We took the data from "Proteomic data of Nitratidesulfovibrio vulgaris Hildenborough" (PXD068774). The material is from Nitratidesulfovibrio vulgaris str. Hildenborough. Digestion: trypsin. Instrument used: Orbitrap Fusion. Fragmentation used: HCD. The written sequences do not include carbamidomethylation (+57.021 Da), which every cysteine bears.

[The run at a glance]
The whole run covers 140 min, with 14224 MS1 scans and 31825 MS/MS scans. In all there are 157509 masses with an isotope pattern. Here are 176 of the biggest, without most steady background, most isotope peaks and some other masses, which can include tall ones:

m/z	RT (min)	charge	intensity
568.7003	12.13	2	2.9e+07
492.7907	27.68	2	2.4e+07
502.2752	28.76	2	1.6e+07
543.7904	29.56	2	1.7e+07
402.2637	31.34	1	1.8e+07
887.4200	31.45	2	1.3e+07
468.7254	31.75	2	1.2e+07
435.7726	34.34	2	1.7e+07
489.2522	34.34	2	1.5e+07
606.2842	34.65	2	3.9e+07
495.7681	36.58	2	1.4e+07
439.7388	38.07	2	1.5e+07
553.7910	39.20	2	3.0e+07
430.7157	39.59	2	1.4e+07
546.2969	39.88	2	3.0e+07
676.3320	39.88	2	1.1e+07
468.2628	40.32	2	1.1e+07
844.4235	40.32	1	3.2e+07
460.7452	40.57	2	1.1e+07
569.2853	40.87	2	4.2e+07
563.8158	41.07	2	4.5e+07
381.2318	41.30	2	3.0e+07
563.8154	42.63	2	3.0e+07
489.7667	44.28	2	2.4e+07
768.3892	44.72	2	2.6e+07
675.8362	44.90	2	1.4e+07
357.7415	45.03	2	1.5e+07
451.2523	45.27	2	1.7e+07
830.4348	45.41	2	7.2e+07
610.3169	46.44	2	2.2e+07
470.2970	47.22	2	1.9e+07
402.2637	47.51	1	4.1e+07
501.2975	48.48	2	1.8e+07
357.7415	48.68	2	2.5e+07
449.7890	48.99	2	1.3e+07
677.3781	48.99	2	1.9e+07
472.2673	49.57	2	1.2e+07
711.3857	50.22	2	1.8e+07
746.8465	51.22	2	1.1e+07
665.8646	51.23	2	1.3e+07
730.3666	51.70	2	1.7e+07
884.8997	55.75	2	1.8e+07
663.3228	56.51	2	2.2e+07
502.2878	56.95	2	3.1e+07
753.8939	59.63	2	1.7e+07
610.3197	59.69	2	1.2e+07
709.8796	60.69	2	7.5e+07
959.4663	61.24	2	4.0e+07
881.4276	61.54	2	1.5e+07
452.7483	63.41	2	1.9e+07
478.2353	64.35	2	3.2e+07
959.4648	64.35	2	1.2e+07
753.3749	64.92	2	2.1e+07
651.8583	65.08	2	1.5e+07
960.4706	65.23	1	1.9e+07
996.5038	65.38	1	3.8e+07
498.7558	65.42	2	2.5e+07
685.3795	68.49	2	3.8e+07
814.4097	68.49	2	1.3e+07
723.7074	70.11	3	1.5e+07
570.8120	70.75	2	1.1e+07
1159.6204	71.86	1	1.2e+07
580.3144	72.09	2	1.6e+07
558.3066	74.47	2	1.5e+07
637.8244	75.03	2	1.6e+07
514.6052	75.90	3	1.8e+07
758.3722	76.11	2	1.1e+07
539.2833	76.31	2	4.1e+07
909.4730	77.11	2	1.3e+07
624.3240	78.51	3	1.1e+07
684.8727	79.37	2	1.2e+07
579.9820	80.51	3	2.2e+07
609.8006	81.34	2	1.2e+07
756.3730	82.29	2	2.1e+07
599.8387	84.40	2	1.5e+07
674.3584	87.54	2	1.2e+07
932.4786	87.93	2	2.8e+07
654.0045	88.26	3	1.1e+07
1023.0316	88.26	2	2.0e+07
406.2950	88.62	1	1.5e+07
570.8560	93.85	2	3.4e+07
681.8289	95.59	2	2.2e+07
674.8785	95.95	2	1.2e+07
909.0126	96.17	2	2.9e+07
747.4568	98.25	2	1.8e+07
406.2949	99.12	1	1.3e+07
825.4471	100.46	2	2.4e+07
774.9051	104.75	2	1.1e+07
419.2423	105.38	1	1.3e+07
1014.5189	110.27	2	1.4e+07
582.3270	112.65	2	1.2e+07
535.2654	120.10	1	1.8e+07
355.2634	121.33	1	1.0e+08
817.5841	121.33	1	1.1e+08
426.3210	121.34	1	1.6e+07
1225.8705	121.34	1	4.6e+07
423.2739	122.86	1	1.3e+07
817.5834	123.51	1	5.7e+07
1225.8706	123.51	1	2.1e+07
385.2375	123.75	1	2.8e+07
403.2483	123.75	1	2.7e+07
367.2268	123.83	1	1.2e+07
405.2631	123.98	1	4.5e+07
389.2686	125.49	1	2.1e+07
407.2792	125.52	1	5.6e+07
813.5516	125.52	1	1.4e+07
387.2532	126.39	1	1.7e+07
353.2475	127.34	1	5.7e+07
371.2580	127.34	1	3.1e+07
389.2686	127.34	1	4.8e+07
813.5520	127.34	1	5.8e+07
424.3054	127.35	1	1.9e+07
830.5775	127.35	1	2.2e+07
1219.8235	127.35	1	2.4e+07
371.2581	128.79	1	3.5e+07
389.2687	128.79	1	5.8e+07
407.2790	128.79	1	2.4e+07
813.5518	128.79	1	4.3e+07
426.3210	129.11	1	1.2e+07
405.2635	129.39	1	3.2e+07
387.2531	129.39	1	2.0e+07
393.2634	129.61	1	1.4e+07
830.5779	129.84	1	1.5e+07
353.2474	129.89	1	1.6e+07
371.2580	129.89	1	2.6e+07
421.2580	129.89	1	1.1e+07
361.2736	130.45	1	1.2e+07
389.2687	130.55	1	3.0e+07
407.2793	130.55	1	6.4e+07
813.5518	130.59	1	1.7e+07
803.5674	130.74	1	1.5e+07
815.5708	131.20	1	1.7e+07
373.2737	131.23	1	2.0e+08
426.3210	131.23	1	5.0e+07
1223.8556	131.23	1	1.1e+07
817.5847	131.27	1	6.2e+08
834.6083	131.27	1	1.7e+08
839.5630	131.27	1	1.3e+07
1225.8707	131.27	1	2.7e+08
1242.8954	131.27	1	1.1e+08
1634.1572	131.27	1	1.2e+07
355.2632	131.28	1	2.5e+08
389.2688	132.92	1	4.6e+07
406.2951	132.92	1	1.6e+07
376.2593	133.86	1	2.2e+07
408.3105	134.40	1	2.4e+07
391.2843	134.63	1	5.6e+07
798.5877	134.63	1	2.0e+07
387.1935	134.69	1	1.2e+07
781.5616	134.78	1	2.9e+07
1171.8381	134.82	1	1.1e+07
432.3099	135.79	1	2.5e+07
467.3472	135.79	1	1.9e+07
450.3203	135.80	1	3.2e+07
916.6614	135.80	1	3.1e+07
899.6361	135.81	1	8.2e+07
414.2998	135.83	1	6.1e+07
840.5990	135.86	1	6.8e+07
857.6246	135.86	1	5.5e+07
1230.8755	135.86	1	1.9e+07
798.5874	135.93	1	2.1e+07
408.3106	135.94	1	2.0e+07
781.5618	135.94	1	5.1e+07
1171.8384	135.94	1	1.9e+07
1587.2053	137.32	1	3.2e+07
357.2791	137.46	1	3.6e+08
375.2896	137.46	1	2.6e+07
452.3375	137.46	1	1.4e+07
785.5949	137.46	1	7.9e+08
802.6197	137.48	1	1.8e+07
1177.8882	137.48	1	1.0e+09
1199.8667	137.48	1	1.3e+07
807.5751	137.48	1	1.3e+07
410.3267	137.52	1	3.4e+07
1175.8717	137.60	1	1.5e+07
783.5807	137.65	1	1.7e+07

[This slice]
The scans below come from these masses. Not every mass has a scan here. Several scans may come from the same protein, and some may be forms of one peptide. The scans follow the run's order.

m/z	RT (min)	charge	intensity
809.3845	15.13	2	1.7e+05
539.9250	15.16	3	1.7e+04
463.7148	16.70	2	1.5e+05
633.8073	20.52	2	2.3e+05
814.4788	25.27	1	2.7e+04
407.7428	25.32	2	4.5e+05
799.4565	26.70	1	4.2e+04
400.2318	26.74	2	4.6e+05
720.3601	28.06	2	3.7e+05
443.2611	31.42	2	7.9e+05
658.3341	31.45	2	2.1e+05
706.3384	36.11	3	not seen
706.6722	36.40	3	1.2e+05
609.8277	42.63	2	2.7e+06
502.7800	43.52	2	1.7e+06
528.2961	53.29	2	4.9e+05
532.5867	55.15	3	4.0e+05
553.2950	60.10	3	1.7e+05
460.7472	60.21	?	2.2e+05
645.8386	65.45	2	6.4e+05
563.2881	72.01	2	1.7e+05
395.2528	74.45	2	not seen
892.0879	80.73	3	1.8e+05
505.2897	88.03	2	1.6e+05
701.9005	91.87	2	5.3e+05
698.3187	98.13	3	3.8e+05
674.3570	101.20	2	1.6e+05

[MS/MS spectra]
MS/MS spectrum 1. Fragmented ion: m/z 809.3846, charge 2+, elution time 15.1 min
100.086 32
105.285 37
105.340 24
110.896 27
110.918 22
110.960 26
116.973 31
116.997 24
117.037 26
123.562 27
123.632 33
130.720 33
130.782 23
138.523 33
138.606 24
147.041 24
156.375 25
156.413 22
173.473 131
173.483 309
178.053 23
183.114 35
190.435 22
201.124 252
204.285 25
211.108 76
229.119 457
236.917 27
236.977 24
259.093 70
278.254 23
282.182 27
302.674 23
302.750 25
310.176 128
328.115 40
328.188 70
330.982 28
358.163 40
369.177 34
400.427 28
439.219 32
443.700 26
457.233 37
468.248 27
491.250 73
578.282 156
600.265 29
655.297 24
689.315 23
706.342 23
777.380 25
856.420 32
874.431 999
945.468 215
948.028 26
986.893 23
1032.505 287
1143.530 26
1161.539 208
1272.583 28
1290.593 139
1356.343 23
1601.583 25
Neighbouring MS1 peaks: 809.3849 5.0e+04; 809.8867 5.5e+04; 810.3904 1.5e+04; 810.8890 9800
Likeliest peptide: EVVEESAPAQSSEQK, 99%
Source protein: DNA gyrase subunit A (gyrA, Q72G56)
Peak identities:
a(2) 201.124
b(2)-H2O 211.108
b(2) 229.119
internal EE 259.093
b(3)-H2O 310.176
b(3) 328.188
internal VEE 358.163
b(4)-H2O 439.219
b(4) 457.233
y(4) 491.250
y(5) 578.282
internal PAQSSE 600.265
b(6)-H2O 655.297
y(6)-NH3 689.315
y(6) 706.342
y(7) 777.380
y(8)-H2O 856.420
y(8) 874.431
y(9) 945.468
y(10) 1032.505
y(11)-H2O 1143.530
y(11) 1161.539
y(12)-H2O 1272.583
y(12) 1290.593

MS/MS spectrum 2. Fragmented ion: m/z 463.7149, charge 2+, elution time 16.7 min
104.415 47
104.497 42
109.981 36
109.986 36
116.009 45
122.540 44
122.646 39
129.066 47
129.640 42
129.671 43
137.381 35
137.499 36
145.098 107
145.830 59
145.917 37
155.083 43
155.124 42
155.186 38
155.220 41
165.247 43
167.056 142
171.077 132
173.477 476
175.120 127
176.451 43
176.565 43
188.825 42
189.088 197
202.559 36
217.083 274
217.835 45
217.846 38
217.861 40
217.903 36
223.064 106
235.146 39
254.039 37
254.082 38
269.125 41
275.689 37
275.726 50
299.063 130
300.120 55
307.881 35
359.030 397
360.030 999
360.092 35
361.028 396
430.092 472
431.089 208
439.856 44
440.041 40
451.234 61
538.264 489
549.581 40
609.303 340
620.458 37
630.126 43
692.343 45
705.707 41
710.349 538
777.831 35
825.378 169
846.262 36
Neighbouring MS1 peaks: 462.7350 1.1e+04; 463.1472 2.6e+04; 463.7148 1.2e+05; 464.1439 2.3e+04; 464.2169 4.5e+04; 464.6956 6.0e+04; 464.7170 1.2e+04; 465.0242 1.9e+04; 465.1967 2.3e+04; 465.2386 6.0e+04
Likeliest peptide: TDTASFER, 99%
Source protein: DHH family protein (DVU_0456, Q72EW2)
Peak identities:
y(1) 175.120
a(2) 189.088
b(2) 217.083
b(3)-H2O 300.120
y(3) 451.234
y(4) 538.264
y(5) 609.303
y(6)-H2O 692.343
y(6) 710.349
y(7) 825.378

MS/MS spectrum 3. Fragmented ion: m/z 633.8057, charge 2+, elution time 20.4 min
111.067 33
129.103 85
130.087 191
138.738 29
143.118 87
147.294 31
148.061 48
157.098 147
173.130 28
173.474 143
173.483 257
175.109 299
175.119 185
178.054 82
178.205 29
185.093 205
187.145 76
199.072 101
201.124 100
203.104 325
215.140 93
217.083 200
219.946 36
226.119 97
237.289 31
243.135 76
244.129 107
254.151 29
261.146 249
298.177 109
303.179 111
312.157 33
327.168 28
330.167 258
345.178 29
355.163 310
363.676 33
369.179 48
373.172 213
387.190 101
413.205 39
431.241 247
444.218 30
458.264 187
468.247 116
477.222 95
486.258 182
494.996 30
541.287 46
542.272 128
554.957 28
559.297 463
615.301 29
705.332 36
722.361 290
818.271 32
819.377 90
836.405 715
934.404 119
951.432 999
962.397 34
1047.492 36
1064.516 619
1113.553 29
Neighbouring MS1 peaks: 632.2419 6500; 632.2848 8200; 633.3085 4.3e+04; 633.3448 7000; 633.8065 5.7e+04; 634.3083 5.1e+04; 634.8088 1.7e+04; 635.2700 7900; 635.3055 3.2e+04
Likeliest peptide: TTLDNYQQQR, 99%
Source protein: DNA gyrase subunit A (gyrA, Q72G56)
Peak identities:
a(2) 175.109
y(1) 175.119
b(2)-H2O 185.093
internal TL-CO 187.145
b(2) 203.104
internal TL 215.140
b(3)-H2O 298.177
y(2) 303.179
internal TLD-H2O 312.157
internal TLD 330.167
b(4)-H2O 413.205
y(3) 431.241
y(4)-H2O 541.287
y(4)-NH3 542.272
y(4) 559.297
y(5)-NH3 705.332
y(5) 722.361
y(6)-NH3 819.377
y(6) 836.405
y(7)-NH3 934.404
y(7) 951.432
y(8)-NH3 1047.492
y(8) 1064.516

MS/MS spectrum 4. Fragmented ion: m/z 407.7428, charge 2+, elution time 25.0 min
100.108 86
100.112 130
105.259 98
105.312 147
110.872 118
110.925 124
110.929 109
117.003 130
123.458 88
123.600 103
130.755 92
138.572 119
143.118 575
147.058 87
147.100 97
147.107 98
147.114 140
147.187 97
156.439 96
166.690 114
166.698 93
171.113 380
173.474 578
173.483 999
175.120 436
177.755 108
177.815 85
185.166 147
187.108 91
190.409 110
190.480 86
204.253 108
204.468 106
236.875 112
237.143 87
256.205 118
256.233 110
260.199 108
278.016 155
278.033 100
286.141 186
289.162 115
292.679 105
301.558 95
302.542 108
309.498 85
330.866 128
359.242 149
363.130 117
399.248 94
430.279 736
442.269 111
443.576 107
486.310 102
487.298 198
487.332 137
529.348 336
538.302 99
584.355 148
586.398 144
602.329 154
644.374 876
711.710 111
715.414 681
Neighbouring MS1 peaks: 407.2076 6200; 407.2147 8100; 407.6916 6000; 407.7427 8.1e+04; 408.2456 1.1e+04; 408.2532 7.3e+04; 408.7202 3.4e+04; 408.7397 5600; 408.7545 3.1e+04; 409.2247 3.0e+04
Likeliest peptide: VADVAIAR, 99%
Source protein: DHH family protein (DVU_0456, Q72EW2)
Peak identities:
a(2) 143.118
b(2) 171.113
y(1) 175.120
b(3) 286.141
y(3) 359.242
y(4) 430.279
y(5) 529.348
y(6) 644.374
y(7) 715.414

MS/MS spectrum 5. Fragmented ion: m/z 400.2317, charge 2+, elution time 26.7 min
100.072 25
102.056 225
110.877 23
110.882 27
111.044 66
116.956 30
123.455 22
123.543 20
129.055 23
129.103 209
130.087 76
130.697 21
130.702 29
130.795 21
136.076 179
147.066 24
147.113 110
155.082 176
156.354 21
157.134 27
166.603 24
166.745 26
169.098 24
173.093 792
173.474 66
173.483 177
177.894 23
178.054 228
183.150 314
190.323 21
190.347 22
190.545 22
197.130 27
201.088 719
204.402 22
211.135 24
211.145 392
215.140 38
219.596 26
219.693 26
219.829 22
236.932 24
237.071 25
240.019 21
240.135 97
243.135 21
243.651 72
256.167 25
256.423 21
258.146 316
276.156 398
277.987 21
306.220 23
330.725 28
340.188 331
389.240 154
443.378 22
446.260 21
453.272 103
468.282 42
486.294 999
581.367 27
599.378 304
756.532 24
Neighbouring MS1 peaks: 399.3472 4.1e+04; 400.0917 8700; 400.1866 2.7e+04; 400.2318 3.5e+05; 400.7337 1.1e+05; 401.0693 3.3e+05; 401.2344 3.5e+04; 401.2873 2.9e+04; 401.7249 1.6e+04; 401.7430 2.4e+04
Likeliest peptide: AEIPLEK, 98%
Source protein: DHH family protein (DVU_0456, Q72EW2)
Peak identities:
Imm-E 102.056
y(1)-H2O 129.103
y(1)-NH3 130.087
y(1) 147.113
a(2) 173.093
internal IP-CO 183.150
b(2) 201.088
internal IP 211.145
internal EI-CO 215.140
internal EI 243.135
y(4)²⁺ 243.651
y(2)-H2O 258.146
y(2) 276.156
internal EIP 340.188
y(3) 389.240
internal EIPL 453.272
y(4)-H2O 468.282
y(4) 486.294
y(5)-H2O 581.367
y(5) 599.378

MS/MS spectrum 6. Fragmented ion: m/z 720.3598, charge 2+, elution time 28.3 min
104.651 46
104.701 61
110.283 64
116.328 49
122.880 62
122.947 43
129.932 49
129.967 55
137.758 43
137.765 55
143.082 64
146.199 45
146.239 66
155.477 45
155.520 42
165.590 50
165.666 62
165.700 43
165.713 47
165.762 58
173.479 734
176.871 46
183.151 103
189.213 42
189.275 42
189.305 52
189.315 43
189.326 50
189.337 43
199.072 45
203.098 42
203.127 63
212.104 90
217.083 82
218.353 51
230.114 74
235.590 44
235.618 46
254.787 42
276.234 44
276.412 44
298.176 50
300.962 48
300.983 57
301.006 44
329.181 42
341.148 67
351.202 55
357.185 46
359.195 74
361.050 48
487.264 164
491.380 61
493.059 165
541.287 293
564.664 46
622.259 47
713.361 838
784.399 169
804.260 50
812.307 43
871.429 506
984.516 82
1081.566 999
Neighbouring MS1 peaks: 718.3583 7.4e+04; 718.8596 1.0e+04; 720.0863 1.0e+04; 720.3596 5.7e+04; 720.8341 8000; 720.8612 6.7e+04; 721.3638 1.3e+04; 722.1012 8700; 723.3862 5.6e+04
Likeliest peptide: AASEPLSAPEGPTGR, 99%
Source protein: Pyruvate ferredoxin oxidoreductase, alpha subunit (porA, Q72BR5)
Peak identities:
b(2) 143.082
internal SE-H2O 199.072
b(3)-H2O 212.104
internal SE 217.083
b(3) 230.114
internal PLS 298.176
b(4)-H2O 341.148
y(7)²⁺ 357.185
y(5) 487.264
y(11)²⁺ 541.287
y(7) 713.361
y(8) 784.399
y(9) 871.429
y(10) 984.516
y(11) 1081.566

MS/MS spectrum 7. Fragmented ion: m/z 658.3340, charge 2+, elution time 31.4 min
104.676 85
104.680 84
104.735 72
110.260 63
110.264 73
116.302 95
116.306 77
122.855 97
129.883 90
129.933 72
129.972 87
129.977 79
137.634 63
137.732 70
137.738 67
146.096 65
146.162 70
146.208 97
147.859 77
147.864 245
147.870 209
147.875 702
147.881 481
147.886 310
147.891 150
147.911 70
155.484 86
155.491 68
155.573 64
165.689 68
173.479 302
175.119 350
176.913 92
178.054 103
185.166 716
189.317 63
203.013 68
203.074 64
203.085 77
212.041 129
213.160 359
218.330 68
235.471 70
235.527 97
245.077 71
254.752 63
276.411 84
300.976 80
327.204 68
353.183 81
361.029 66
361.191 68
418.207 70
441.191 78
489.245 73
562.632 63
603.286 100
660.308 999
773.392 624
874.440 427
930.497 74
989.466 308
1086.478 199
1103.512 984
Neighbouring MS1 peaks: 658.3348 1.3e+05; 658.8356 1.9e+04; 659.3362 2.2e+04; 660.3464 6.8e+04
Likeliest peptide: LVNDTLGNAAGDR, 99%
Source protein: Sensory box/GGDEF domain/EAL domain protein (DVU_3064, Q726P2)
Peak identities:
y(1) 175.119
a(2) 185.166
b(2) 213.160
b(3) 327.204
y(4) 418.207
y(5) 489.245
y(6) 603.286
y(7) 660.308
y(8) 773.392
y(9) 874.440
y(10) 989.466
y(11)-NH3 1086.478
y(11) 1103.512

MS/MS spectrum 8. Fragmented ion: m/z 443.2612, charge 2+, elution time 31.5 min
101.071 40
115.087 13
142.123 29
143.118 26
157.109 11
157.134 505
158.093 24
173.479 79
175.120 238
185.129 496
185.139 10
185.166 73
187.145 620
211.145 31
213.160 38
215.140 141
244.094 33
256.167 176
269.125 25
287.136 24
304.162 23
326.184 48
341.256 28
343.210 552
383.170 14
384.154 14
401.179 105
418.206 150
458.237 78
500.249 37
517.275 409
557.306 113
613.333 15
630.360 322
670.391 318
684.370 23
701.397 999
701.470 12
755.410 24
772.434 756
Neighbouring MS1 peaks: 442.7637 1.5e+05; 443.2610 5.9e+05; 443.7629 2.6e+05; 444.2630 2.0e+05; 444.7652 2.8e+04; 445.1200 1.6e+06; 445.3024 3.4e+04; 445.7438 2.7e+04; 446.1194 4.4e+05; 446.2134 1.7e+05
Likeliest peptide: IAALVNER, 99%
Source protein: DNA gyrase subunit A (gyrA, Q72G56)
Peak identities:
y(1)-H2O 157.109
a(2) 157.134
y(1)-NH3 158.093
y(1) 175.120
b(2) 185.129
internal LV-CO 185.166
internal LV 213.160
internal NE 244.094
b(3) 256.167
y(2)-NH3 287.136
y(2) 304.162
y(3)-NH3 401.179
y(3) 418.206
y(4)-NH3 500.249
y(4) 517.275
y(5)-NH3 613.333
y(5) 630.360
y(6)-NH3 684.370
y(6) 701.397
y(7)-NH3 755.410
y(7) 772.434
Likely co-fragmented peptide: TIIVDPAR (2+, m/z 442.76): b(2) 215.140, y(3) 343.210, y(4) 458.237, y(5) 557.306, y(6) 670.391

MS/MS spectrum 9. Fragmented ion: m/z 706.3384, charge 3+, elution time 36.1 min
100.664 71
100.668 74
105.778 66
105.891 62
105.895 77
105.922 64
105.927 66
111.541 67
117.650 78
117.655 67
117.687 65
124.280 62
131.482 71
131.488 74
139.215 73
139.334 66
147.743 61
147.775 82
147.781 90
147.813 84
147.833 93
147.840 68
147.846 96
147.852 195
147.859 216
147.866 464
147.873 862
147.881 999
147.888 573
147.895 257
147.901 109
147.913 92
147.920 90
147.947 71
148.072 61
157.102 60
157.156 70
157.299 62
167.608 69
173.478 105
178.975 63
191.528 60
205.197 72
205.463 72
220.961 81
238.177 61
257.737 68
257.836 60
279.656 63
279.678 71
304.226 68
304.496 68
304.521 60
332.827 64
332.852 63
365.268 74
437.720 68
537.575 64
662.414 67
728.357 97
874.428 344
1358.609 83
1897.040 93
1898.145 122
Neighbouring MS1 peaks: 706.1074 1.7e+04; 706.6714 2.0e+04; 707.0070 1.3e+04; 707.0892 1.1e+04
Likeliest peptide: VDEREVVEESAPAQSSEQK, 35%
Source protein: DNA gyrase subunit A (gyrA, Q72G56), if the peptide is right
Peak identities:
y(8)²⁺ 437.720
b(6) 728.357
y(8) 874.428

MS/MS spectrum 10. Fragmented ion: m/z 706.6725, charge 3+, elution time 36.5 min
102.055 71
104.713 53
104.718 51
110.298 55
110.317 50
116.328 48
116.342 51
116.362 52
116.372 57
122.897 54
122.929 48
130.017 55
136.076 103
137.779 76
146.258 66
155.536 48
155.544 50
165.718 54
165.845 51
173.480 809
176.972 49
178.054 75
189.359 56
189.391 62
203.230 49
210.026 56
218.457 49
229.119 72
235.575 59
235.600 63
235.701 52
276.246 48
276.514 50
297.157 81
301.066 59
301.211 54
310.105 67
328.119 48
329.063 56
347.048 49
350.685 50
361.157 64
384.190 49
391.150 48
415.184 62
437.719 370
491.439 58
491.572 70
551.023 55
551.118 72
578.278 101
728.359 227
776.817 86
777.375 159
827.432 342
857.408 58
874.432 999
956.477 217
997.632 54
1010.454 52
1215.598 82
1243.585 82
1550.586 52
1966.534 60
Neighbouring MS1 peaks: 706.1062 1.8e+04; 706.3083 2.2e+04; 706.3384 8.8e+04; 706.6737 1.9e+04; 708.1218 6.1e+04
Likeliest peptide: VDEREVVEESAPAQSSEQK isolated at M+1, 90%
Source protein: DNA gyrase subunit A (gyrA, Q72G56)
Peak identities:
Imm-E 102.055
internal PAQ 297.157
internal PAQS 384.190
y(8)²⁺ 437.719
y(5) 578.278
b(6) 728.359
y(7) 777.375
b(7) 827.432
b(16)²⁺ 857.408
y(8) 874.432
b(8) 956.477
a(11) 1215.598
b(11) 1243.585

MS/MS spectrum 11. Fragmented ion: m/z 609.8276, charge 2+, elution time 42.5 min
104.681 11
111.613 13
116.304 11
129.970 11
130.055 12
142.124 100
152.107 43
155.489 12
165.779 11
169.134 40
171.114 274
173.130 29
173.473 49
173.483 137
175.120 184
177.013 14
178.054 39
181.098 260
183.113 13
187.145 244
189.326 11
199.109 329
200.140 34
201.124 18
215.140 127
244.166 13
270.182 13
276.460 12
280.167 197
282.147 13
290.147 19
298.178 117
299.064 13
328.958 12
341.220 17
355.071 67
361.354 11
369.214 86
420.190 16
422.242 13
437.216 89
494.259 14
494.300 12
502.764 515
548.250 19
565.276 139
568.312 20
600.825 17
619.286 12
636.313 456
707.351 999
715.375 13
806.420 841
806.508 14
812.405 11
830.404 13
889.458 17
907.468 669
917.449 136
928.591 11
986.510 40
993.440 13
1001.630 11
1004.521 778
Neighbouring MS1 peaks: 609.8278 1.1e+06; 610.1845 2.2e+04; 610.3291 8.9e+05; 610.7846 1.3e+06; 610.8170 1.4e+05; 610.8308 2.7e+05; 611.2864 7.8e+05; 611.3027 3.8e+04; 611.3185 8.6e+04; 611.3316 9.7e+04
Likeliest peptide: LTPTVAAQFDR, 99%
Source protein: DHH family protein (DVU_0456, Q72EW2)
Peak identities:
internal VA 171.114
internal TV-CO 173.130
y(1) 175.120
internal TP-H2O 181.098
internal TV-H2O 183.113
a(2) 187.145
internal TP 199.109
internal TV 201.124
b(2) 215.140
internal PTV-H2O 280.167
y(2) 290.147
internal PTV 298.178
internal PTVA 369.214
y(3)-NH3 420.190
y(3) 437.216
b(5)-H2O 494.300
y(9)²⁺ 502.764
y(4)-NH3 548.250
y(4) 565.276
internal PTVAAQ 568.312
precursor-H2O²⁺ 600.825
y(5)-NH3 619.286
y(5) 636.313
y(6) 707.351
y(7) 806.420
y(8)-H2O 889.458
y(8) 907.468
y(9)-H2O 986.510
y(9) 1004.521

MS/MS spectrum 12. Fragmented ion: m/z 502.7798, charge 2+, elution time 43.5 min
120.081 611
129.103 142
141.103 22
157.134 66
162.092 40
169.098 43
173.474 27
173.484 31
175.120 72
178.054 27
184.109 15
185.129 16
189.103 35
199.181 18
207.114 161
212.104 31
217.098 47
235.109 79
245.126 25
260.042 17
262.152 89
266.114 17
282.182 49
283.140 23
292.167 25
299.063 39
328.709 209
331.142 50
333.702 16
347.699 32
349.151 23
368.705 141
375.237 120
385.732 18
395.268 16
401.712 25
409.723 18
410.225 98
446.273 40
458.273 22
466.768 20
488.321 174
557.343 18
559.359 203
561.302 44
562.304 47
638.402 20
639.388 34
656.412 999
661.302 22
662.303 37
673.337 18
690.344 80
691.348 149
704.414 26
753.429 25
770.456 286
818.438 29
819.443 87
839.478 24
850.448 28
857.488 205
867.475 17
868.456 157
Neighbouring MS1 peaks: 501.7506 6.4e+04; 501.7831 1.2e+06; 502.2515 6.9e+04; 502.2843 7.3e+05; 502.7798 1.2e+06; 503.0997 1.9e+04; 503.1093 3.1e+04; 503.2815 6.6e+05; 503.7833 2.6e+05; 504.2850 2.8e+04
Likeliest peptide: FSNPALLSR, 99%
Source protein: DHH family protein (DVU_0456, Q72EW2)
Peak identities:
Imm-F 120.081
internal PA-CO 141.103
internal PA 169.098
y(1) 175.120
internal NP-CO 184.109
a(2) 207.114
internal NP 212.104
b(2)-H2O 217.098
b(2) 235.109
y(2)-NH3 245.126
y(2) 262.152
internal PAL 282.182
internal NPA 283.140
y(6)²⁺ 328.709
b(3)-H2O 331.142
b(3) 349.151
y(3) 375.237
y(7)²⁺ 385.732
internal PALL 395.268
y(4) 488.321
y(5) 559.359
y(6)-H2O 638.402
y(6)-NH3 639.388
y(6) 656.412
y(7)-NH3 753.429
y(7) 770.456
y(8)-H2O 839.478
y(8) 857.488
Likely co-fragmented peptide: ALKEDLASR (2+, m/z 501.78): b(2) 185.129, y(4) 446.273, y(5) 561.302, y(6) 690.344, y(7) 818.438

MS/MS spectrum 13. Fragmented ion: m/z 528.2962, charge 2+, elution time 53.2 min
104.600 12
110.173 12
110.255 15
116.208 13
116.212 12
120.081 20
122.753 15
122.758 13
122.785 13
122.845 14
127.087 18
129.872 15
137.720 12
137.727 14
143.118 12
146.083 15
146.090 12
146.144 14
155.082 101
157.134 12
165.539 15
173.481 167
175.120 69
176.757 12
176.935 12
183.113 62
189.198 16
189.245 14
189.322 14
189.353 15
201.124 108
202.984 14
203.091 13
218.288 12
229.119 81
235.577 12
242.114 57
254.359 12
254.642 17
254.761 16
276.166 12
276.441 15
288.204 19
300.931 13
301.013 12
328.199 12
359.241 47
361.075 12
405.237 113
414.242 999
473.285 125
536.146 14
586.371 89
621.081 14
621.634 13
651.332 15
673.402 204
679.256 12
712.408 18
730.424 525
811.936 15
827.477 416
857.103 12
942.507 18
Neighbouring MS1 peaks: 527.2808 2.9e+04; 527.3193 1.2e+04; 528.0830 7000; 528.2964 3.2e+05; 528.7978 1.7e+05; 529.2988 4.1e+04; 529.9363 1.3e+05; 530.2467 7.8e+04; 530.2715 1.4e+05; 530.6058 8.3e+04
Likeliest peptide: LDPGSLNALR, 99%
Source protein: Pyruvate ferredoxin oxidoreductase, alpha subunit (porA, Q72BR5)
Peak identities:
internal PG-CO 127.087
internal PG 155.082
y(1) 175.120
a(2) 201.124
b(2) 229.119
internal PGS 242.114
y(2) 288.204
y(6)-H2O²⁺ 328.199
y(3) 359.241
y(8)-H2O²⁺ 405.237
y(8)²⁺ 414.242
y(4) 473.285
y(5) 586.371
y(6) 673.402
y(7)-H2O 712.408
y(7) 730.424
y(8) 827.477
y(9) 942.507

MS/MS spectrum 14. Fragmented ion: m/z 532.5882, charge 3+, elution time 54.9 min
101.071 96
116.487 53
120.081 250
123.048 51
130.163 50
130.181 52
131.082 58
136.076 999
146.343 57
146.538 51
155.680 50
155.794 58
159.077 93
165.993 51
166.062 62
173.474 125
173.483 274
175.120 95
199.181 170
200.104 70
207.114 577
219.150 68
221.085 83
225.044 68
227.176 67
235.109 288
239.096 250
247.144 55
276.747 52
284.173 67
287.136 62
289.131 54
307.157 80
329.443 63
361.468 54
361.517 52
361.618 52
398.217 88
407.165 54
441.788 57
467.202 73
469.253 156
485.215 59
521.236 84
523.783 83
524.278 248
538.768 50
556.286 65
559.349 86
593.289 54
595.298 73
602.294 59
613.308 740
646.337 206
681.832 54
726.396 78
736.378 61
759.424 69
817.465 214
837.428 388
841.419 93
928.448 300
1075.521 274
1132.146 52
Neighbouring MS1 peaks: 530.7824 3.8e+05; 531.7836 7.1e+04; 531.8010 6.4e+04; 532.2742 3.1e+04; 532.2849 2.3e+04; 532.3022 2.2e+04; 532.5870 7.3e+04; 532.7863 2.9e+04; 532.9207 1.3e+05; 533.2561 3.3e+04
Likeliest peptide: YASAQFSDIGSAGGHK, 99%
Source protein: DHH family protein (DVU_0456, Q72EW2)
Peak identities:
Imm-Q 101.071
Imm-F 120.081
internal AS-CO 131.082
Imm-Y 136.076
internal AS 159.077
internal AQ 200.104
a(2) 207.114
b(2) 235.109
y(2) 284.173
internal SAQ 287.136
y(7)²⁺ 307.157
y(4) 398.217
y(5) 469.253
b(5) 521.236
y(6) 556.286
y(12)-H2O²⁺ 593.289
y(7)-H2O 595.298
y(12)²⁺ 602.294
y(7) 613.308
y(8) 726.396
y(9) 841.419
y(10) 928.448
y(11) 1075.521

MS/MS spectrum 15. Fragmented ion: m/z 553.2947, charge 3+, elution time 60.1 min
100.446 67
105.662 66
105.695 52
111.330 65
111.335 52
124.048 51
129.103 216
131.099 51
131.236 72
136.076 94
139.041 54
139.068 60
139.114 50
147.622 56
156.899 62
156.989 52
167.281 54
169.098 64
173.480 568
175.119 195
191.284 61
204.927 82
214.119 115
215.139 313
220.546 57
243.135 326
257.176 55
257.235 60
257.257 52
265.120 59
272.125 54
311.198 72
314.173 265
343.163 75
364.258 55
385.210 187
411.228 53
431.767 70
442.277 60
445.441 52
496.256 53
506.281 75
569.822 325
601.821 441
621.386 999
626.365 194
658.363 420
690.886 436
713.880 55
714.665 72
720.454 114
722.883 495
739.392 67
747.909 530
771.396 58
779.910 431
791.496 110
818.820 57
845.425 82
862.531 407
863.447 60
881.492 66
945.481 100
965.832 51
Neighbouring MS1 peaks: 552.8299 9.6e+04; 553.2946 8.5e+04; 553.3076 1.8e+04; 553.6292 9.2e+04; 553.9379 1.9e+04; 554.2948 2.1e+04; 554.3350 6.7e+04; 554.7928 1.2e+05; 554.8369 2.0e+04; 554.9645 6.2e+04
Likeliest peptide: VNEITRPDNLAM(+15.99)IR, 99%
Source protein: DHH family protein (DVU_0456, Q72EW2)
Peak identities:
y(1) 175.119
b(2) 214.119
b(3) 343.163
y(4)-CH4SO 442.277
y(4) 506.281
y(10)-CH4SO²⁺ 569.822
y(10)²⁺ 601.821
y(11)-CH4SO²⁺ 626.365
y(11)²⁺ 658.363
y(12)-CH4SO²⁺ 690.886
y(12)-H2O²⁺ 713.880
y(12)²⁺ 722.883
y(13)-CH4SO²⁺ 747.909
y(13)-NH3²⁺ 771.396
y(13)²⁺ 779.910
y(8)-CH4SO 881.492
y(8) 945.481
Likely co-fragmented peptide: LEAAVPHLVR (2+, m/z 552.83): b(2) 243.135, b(3) 314.173, b(4) 385.210, y(5) 621.386, y(6) 720.454, y(7) 791.496, y(8) 862.531

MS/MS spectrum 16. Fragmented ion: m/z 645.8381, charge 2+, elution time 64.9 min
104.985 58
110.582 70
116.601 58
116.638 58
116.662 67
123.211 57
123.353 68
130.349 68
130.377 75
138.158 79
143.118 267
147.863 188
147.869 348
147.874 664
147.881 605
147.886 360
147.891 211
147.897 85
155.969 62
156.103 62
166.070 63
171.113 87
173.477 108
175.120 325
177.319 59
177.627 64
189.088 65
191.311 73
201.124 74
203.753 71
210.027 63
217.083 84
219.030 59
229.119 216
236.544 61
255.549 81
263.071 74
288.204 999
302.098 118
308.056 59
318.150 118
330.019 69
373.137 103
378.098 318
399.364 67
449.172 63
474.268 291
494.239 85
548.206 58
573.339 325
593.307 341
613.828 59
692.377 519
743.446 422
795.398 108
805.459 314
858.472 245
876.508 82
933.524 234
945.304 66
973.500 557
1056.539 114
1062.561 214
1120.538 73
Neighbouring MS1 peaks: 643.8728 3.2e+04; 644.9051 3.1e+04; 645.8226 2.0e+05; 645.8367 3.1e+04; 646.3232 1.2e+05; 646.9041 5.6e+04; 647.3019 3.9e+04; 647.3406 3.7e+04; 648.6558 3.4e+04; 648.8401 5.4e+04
Likeliest peptide: LDEGAIVVGFDR, 99%
Source protein: DNA gyrase subunit A (gyrA, Q72G56)
Peak identities:
y(1) 175.120
a(2) 201.124
b(2) 229.119
internal DEG 302.098
internal DEGA 373.137
y(4) 494.239
y(5) 593.307
y(6) 692.377
y(7) 805.459
y(9) 933.524
y(10) 1062.561
Likely co-fragmented peptide: GLM(+15.99)DDVAVADIR (2+, m/z 645.82): b(2) 171.113, y(2) 288.204, b(3) 318.150, y(4) 474.268, b(5) 548.206, y(5) 573.339, y(7) 743.446, y(8) 858.472, y(9) 973.500, y(10) 1120.538

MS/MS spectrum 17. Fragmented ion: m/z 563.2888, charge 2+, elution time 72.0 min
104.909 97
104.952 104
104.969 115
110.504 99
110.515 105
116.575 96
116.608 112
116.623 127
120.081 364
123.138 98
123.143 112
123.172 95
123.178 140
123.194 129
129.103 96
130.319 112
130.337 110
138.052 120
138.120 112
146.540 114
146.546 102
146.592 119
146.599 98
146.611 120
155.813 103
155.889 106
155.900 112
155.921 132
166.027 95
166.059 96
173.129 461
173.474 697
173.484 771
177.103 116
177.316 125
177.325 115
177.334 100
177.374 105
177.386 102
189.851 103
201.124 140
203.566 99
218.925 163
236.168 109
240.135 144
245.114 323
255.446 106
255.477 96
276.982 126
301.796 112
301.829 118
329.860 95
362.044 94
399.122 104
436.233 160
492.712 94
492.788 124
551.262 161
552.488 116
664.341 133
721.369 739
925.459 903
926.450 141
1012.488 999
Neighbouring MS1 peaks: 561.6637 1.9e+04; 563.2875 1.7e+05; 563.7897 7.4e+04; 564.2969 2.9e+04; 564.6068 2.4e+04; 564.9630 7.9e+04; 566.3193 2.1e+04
Likeliest peptide: ISGFGIDNFR, 99%
Source protein: Sensory box/GGDEF domain/EAL domain protein (DVU_3064, Q726P2)
Peak identities:
Imm-F 120.081
a(2) 173.129
b(2) 201.124
b(3)-H2O 240.135
y(3) 436.233
y(4) 551.262
y(5) 664.341
y(6) 721.369
y(8) 925.459
y(9) 1012.488

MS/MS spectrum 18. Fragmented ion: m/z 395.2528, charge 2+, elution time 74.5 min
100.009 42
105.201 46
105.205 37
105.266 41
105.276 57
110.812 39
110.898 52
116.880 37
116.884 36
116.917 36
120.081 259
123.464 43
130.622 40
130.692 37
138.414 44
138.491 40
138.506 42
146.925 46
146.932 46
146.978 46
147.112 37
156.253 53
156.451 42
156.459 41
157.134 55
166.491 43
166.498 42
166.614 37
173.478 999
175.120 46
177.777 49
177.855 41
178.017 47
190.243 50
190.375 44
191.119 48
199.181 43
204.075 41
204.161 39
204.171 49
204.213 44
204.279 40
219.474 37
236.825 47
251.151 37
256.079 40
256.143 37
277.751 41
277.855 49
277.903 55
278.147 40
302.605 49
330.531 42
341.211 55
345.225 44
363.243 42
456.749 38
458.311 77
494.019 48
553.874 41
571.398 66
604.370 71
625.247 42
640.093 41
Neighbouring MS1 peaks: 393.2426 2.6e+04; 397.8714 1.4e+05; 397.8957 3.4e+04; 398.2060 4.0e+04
Likeliest peptide: FALLLGR, 90%
Source protein: 3-deoxy-D-manno-octulosonic acid transferase (DVU_0335, Q72F79)
Peak identities:
Imm-F 120.081
y(1) 175.120
a(2) 191.119
y(3) 345.225
y(4) 458.311
y(5) 571.398

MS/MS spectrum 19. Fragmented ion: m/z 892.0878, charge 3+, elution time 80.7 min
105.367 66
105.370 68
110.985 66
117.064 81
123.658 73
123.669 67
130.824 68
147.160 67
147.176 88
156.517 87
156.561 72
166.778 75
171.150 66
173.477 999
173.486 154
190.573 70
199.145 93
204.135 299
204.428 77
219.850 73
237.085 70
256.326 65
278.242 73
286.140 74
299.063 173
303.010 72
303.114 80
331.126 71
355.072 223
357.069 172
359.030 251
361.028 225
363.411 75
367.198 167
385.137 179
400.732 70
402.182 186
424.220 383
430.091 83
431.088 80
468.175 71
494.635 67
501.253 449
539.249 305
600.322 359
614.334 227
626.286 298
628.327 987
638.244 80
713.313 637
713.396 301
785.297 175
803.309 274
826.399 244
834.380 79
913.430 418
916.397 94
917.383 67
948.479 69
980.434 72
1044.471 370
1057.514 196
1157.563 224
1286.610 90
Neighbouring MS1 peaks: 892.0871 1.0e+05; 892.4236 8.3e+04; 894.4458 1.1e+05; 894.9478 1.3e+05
Likeliest peptide: VVACAVLPGDDTSTEIMSISSN(+0.98)GYGK isolated at M+2, 75%
Source protein: DNA gyrase subunit A (gyrA, Q72G56), if the peptide is right
Peak identities:
a(2) 171.150
b(2) 199.145
y(2) 204.135
internal ACA 303.114
y(3) 367.198
internal PGDD 385.137
internal VACA 402.182
y(4) 424.220
b(5) 501.253
y(5) 539.249
b(6) 600.322
y(6) 626.286
y(7) 713.313
b(7) 713.396
y(8) 826.399
y(9) 913.430
y(19)²⁺ 980.434
y(10) 1044.471
y(11) 1157.563
y(12) 1286.610

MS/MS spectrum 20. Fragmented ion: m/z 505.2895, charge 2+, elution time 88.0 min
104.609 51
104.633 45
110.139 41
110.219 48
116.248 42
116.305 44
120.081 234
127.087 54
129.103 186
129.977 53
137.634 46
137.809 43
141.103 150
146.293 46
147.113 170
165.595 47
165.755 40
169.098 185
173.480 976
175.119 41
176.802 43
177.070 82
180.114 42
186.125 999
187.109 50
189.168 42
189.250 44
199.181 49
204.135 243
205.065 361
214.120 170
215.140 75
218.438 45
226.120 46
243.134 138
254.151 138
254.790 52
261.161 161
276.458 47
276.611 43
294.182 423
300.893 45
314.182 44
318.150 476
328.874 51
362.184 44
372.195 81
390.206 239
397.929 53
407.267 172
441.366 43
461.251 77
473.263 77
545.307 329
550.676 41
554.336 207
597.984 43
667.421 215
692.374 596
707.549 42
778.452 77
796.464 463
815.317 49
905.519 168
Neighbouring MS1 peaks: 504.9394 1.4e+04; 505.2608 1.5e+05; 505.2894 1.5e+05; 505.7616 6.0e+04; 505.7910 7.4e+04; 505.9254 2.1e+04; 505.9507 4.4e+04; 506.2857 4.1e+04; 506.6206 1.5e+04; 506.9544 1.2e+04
Likeliest peptide: NVELFIFK, 99%
Source protein: DHH family protein (DVU_0456, Q72EW2)
Peak identities:
Imm-F 120.081
y(1)-H2O 129.103
y(1) 147.113
a(2) 186.125
b(2) 214.120
y(2) 294.182
internal ELF-H2O 372.195
internal ELF 390.206
y(3) 407.267
y(4) 554.336
y(5) 667.421
y(6)-H2O 778.452
y(6) 796.464

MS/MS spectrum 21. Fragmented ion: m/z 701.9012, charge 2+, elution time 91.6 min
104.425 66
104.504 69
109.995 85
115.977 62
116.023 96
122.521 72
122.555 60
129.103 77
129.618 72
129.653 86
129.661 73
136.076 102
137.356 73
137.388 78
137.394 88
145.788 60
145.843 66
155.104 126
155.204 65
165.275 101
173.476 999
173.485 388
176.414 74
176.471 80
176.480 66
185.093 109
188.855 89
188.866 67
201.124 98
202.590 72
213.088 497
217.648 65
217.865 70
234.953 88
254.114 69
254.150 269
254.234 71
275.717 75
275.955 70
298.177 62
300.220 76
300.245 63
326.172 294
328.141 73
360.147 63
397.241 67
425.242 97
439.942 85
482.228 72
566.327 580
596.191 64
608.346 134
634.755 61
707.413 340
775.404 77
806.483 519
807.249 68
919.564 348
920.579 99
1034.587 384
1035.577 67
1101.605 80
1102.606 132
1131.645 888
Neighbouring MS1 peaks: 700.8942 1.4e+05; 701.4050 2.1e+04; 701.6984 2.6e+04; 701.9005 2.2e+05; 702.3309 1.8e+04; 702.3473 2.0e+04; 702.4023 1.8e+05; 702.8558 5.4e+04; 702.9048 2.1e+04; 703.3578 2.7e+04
Likeliest peptide: GTIPDIVVNALYK, 99%
Source protein: DNA gyrase subunit A (gyrA, Q72G56)
Peak identities:
y(1)-H2O 129.103
Imm-Y 136.076
b(3)-H2O 254.150
internal IPD 326.172
internal PDIV 425.242
y(10)²⁺ 566.327
y(5) 608.346
y(6) 707.413
y(7) 806.483
y(8) 919.564
y(9) 1034.587
y(10) 1131.645

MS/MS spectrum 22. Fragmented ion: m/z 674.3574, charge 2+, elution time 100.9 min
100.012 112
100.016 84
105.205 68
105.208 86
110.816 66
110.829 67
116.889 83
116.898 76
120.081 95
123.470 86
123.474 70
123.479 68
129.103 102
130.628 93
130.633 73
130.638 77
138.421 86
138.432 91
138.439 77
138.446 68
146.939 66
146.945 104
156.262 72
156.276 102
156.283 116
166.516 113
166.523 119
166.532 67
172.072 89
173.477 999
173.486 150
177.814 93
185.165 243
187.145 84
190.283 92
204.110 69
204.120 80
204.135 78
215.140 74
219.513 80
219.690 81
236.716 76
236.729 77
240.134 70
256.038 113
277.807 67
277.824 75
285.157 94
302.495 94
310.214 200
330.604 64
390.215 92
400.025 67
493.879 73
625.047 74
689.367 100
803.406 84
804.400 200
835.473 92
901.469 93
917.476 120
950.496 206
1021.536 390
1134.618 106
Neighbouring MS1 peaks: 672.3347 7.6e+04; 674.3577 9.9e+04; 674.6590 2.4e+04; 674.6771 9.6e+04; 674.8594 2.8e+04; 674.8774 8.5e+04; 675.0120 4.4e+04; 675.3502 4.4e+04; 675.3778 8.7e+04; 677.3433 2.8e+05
Likeliest peptide: IGNFINGELWGK, 90%
Source protein: Phosphatidylglycerol--prolipoprotein diacylglyceryl transferase (lgt, Q72G45)
Peak identities:
Imm-F 120.081
y(1)-H2O 129.103
y(2) 204.135
b(3) 285.157
y(3) 390.215
y(6) 689.367
y(7) 803.406
Likely co-fragmented peptide: LTIADVLNFSQK (2+, m/z 674.88): b(2) 215.140, y(7) 835.473, y(8) 950.496, y(9) 1021.536, y(10) 1134.618

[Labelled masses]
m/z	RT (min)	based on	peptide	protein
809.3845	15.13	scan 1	EVVEESAPAQSSEQK	gyrA
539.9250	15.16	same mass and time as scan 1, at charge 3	EVVEESAPAQSSEQK	gyrA
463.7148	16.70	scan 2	TDTASFER	DHH family protein (Q72EW2)
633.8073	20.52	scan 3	TTLDNYQQQR	gyrA
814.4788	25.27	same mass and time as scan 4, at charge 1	VADVAIAR	DHH family protein (Q72EW2)
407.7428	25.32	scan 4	VADVAIAR	DHH family protein (Q72EW2)
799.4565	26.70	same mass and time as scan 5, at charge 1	AEIPLEK	DHH family protein (Q72EW2)
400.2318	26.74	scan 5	AEIPLEK	DHH family protein (Q72EW2)
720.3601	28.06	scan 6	AASEPLSAPEGPTGR	porA
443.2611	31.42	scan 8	IAALVNER	gyrA
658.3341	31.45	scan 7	LVNDTLGNAAGDR	Sensory box/GGDEF domain/EAL domain protein (Q726P2)
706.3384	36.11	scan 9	VDEREVVEESAPAQSSEQK (only a guess)	gyrA, if the peptide is right
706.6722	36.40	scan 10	VDEREVVEESAPAQSSEQK isolated at M+1	gyrA
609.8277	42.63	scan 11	LTPTVAAQFDR	DHH family protein (Q72EW2)
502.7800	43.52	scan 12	FSNPALLSR	DHH family protein (Q72EW2)
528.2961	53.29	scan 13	LDPGSLNALR	porA
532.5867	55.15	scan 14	YASAQFSDIGSAGGHK	DHH family protein (Q72EW2)
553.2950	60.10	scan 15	VNEITRPDNLAM(+15.99)IR	DHH family protein (Q72EW2)
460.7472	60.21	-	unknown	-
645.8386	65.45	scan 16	LDEGAIVVGFDR	gyrA
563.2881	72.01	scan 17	ISGFGIDNFR	Sensory box/GGDEF domain/EAL domain protein (Q726P2)
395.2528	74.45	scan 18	FALLLGR	3-deoxy-D-manno-octulosonic acid transferase (Q72F79)
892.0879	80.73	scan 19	VVACAVLPGDDTSTEIMSISSN(+0.98)GYGK isolated at M+2 (uncertain)	gyrA, if the peptide is right
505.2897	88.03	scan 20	NVELFIFK	DHH family protein (Q72EW2)
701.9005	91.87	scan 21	GTIPDIVVNALYK	gyrA
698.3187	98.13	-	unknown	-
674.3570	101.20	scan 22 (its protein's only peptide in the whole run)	IGNFINGELWGK	lgt (rests on one peptide)

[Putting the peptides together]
- Scans 1, 3, 8, 10, 16 and 21: 6 peptides of DNA gyrase subunit A (gyrA, Q72G56). These scans cover residues 291-298, 324-336, 533-542 and 811-841 of its 856 residues. Scans 9 and 19 may belong here too.
- Scans 2, 4, 5, 11, 12, 14, 15 and 20: 8 peptides of DHH family protein (DVU_0456, Q72EW2). These scans cover residues 49-70, 79-89, 166-173, 189-197, 280-295, 300-306 and 311-318 of its 335 residues.
- Scans 6 and 13: 2 peptides of Pyruvate ferredoxin oxidoreductase, alpha subunit (porA, Q72BR5). These scans cover residues 98-107 and 174-188 of its 578 residues.
- Scans 7 and 17: 2 peptides of Sensory box/GGDEF domain/EAL domain protein (DVU_3064, Q726P2). These scans cover residues 56-65 and 196-208 of its 576 residues.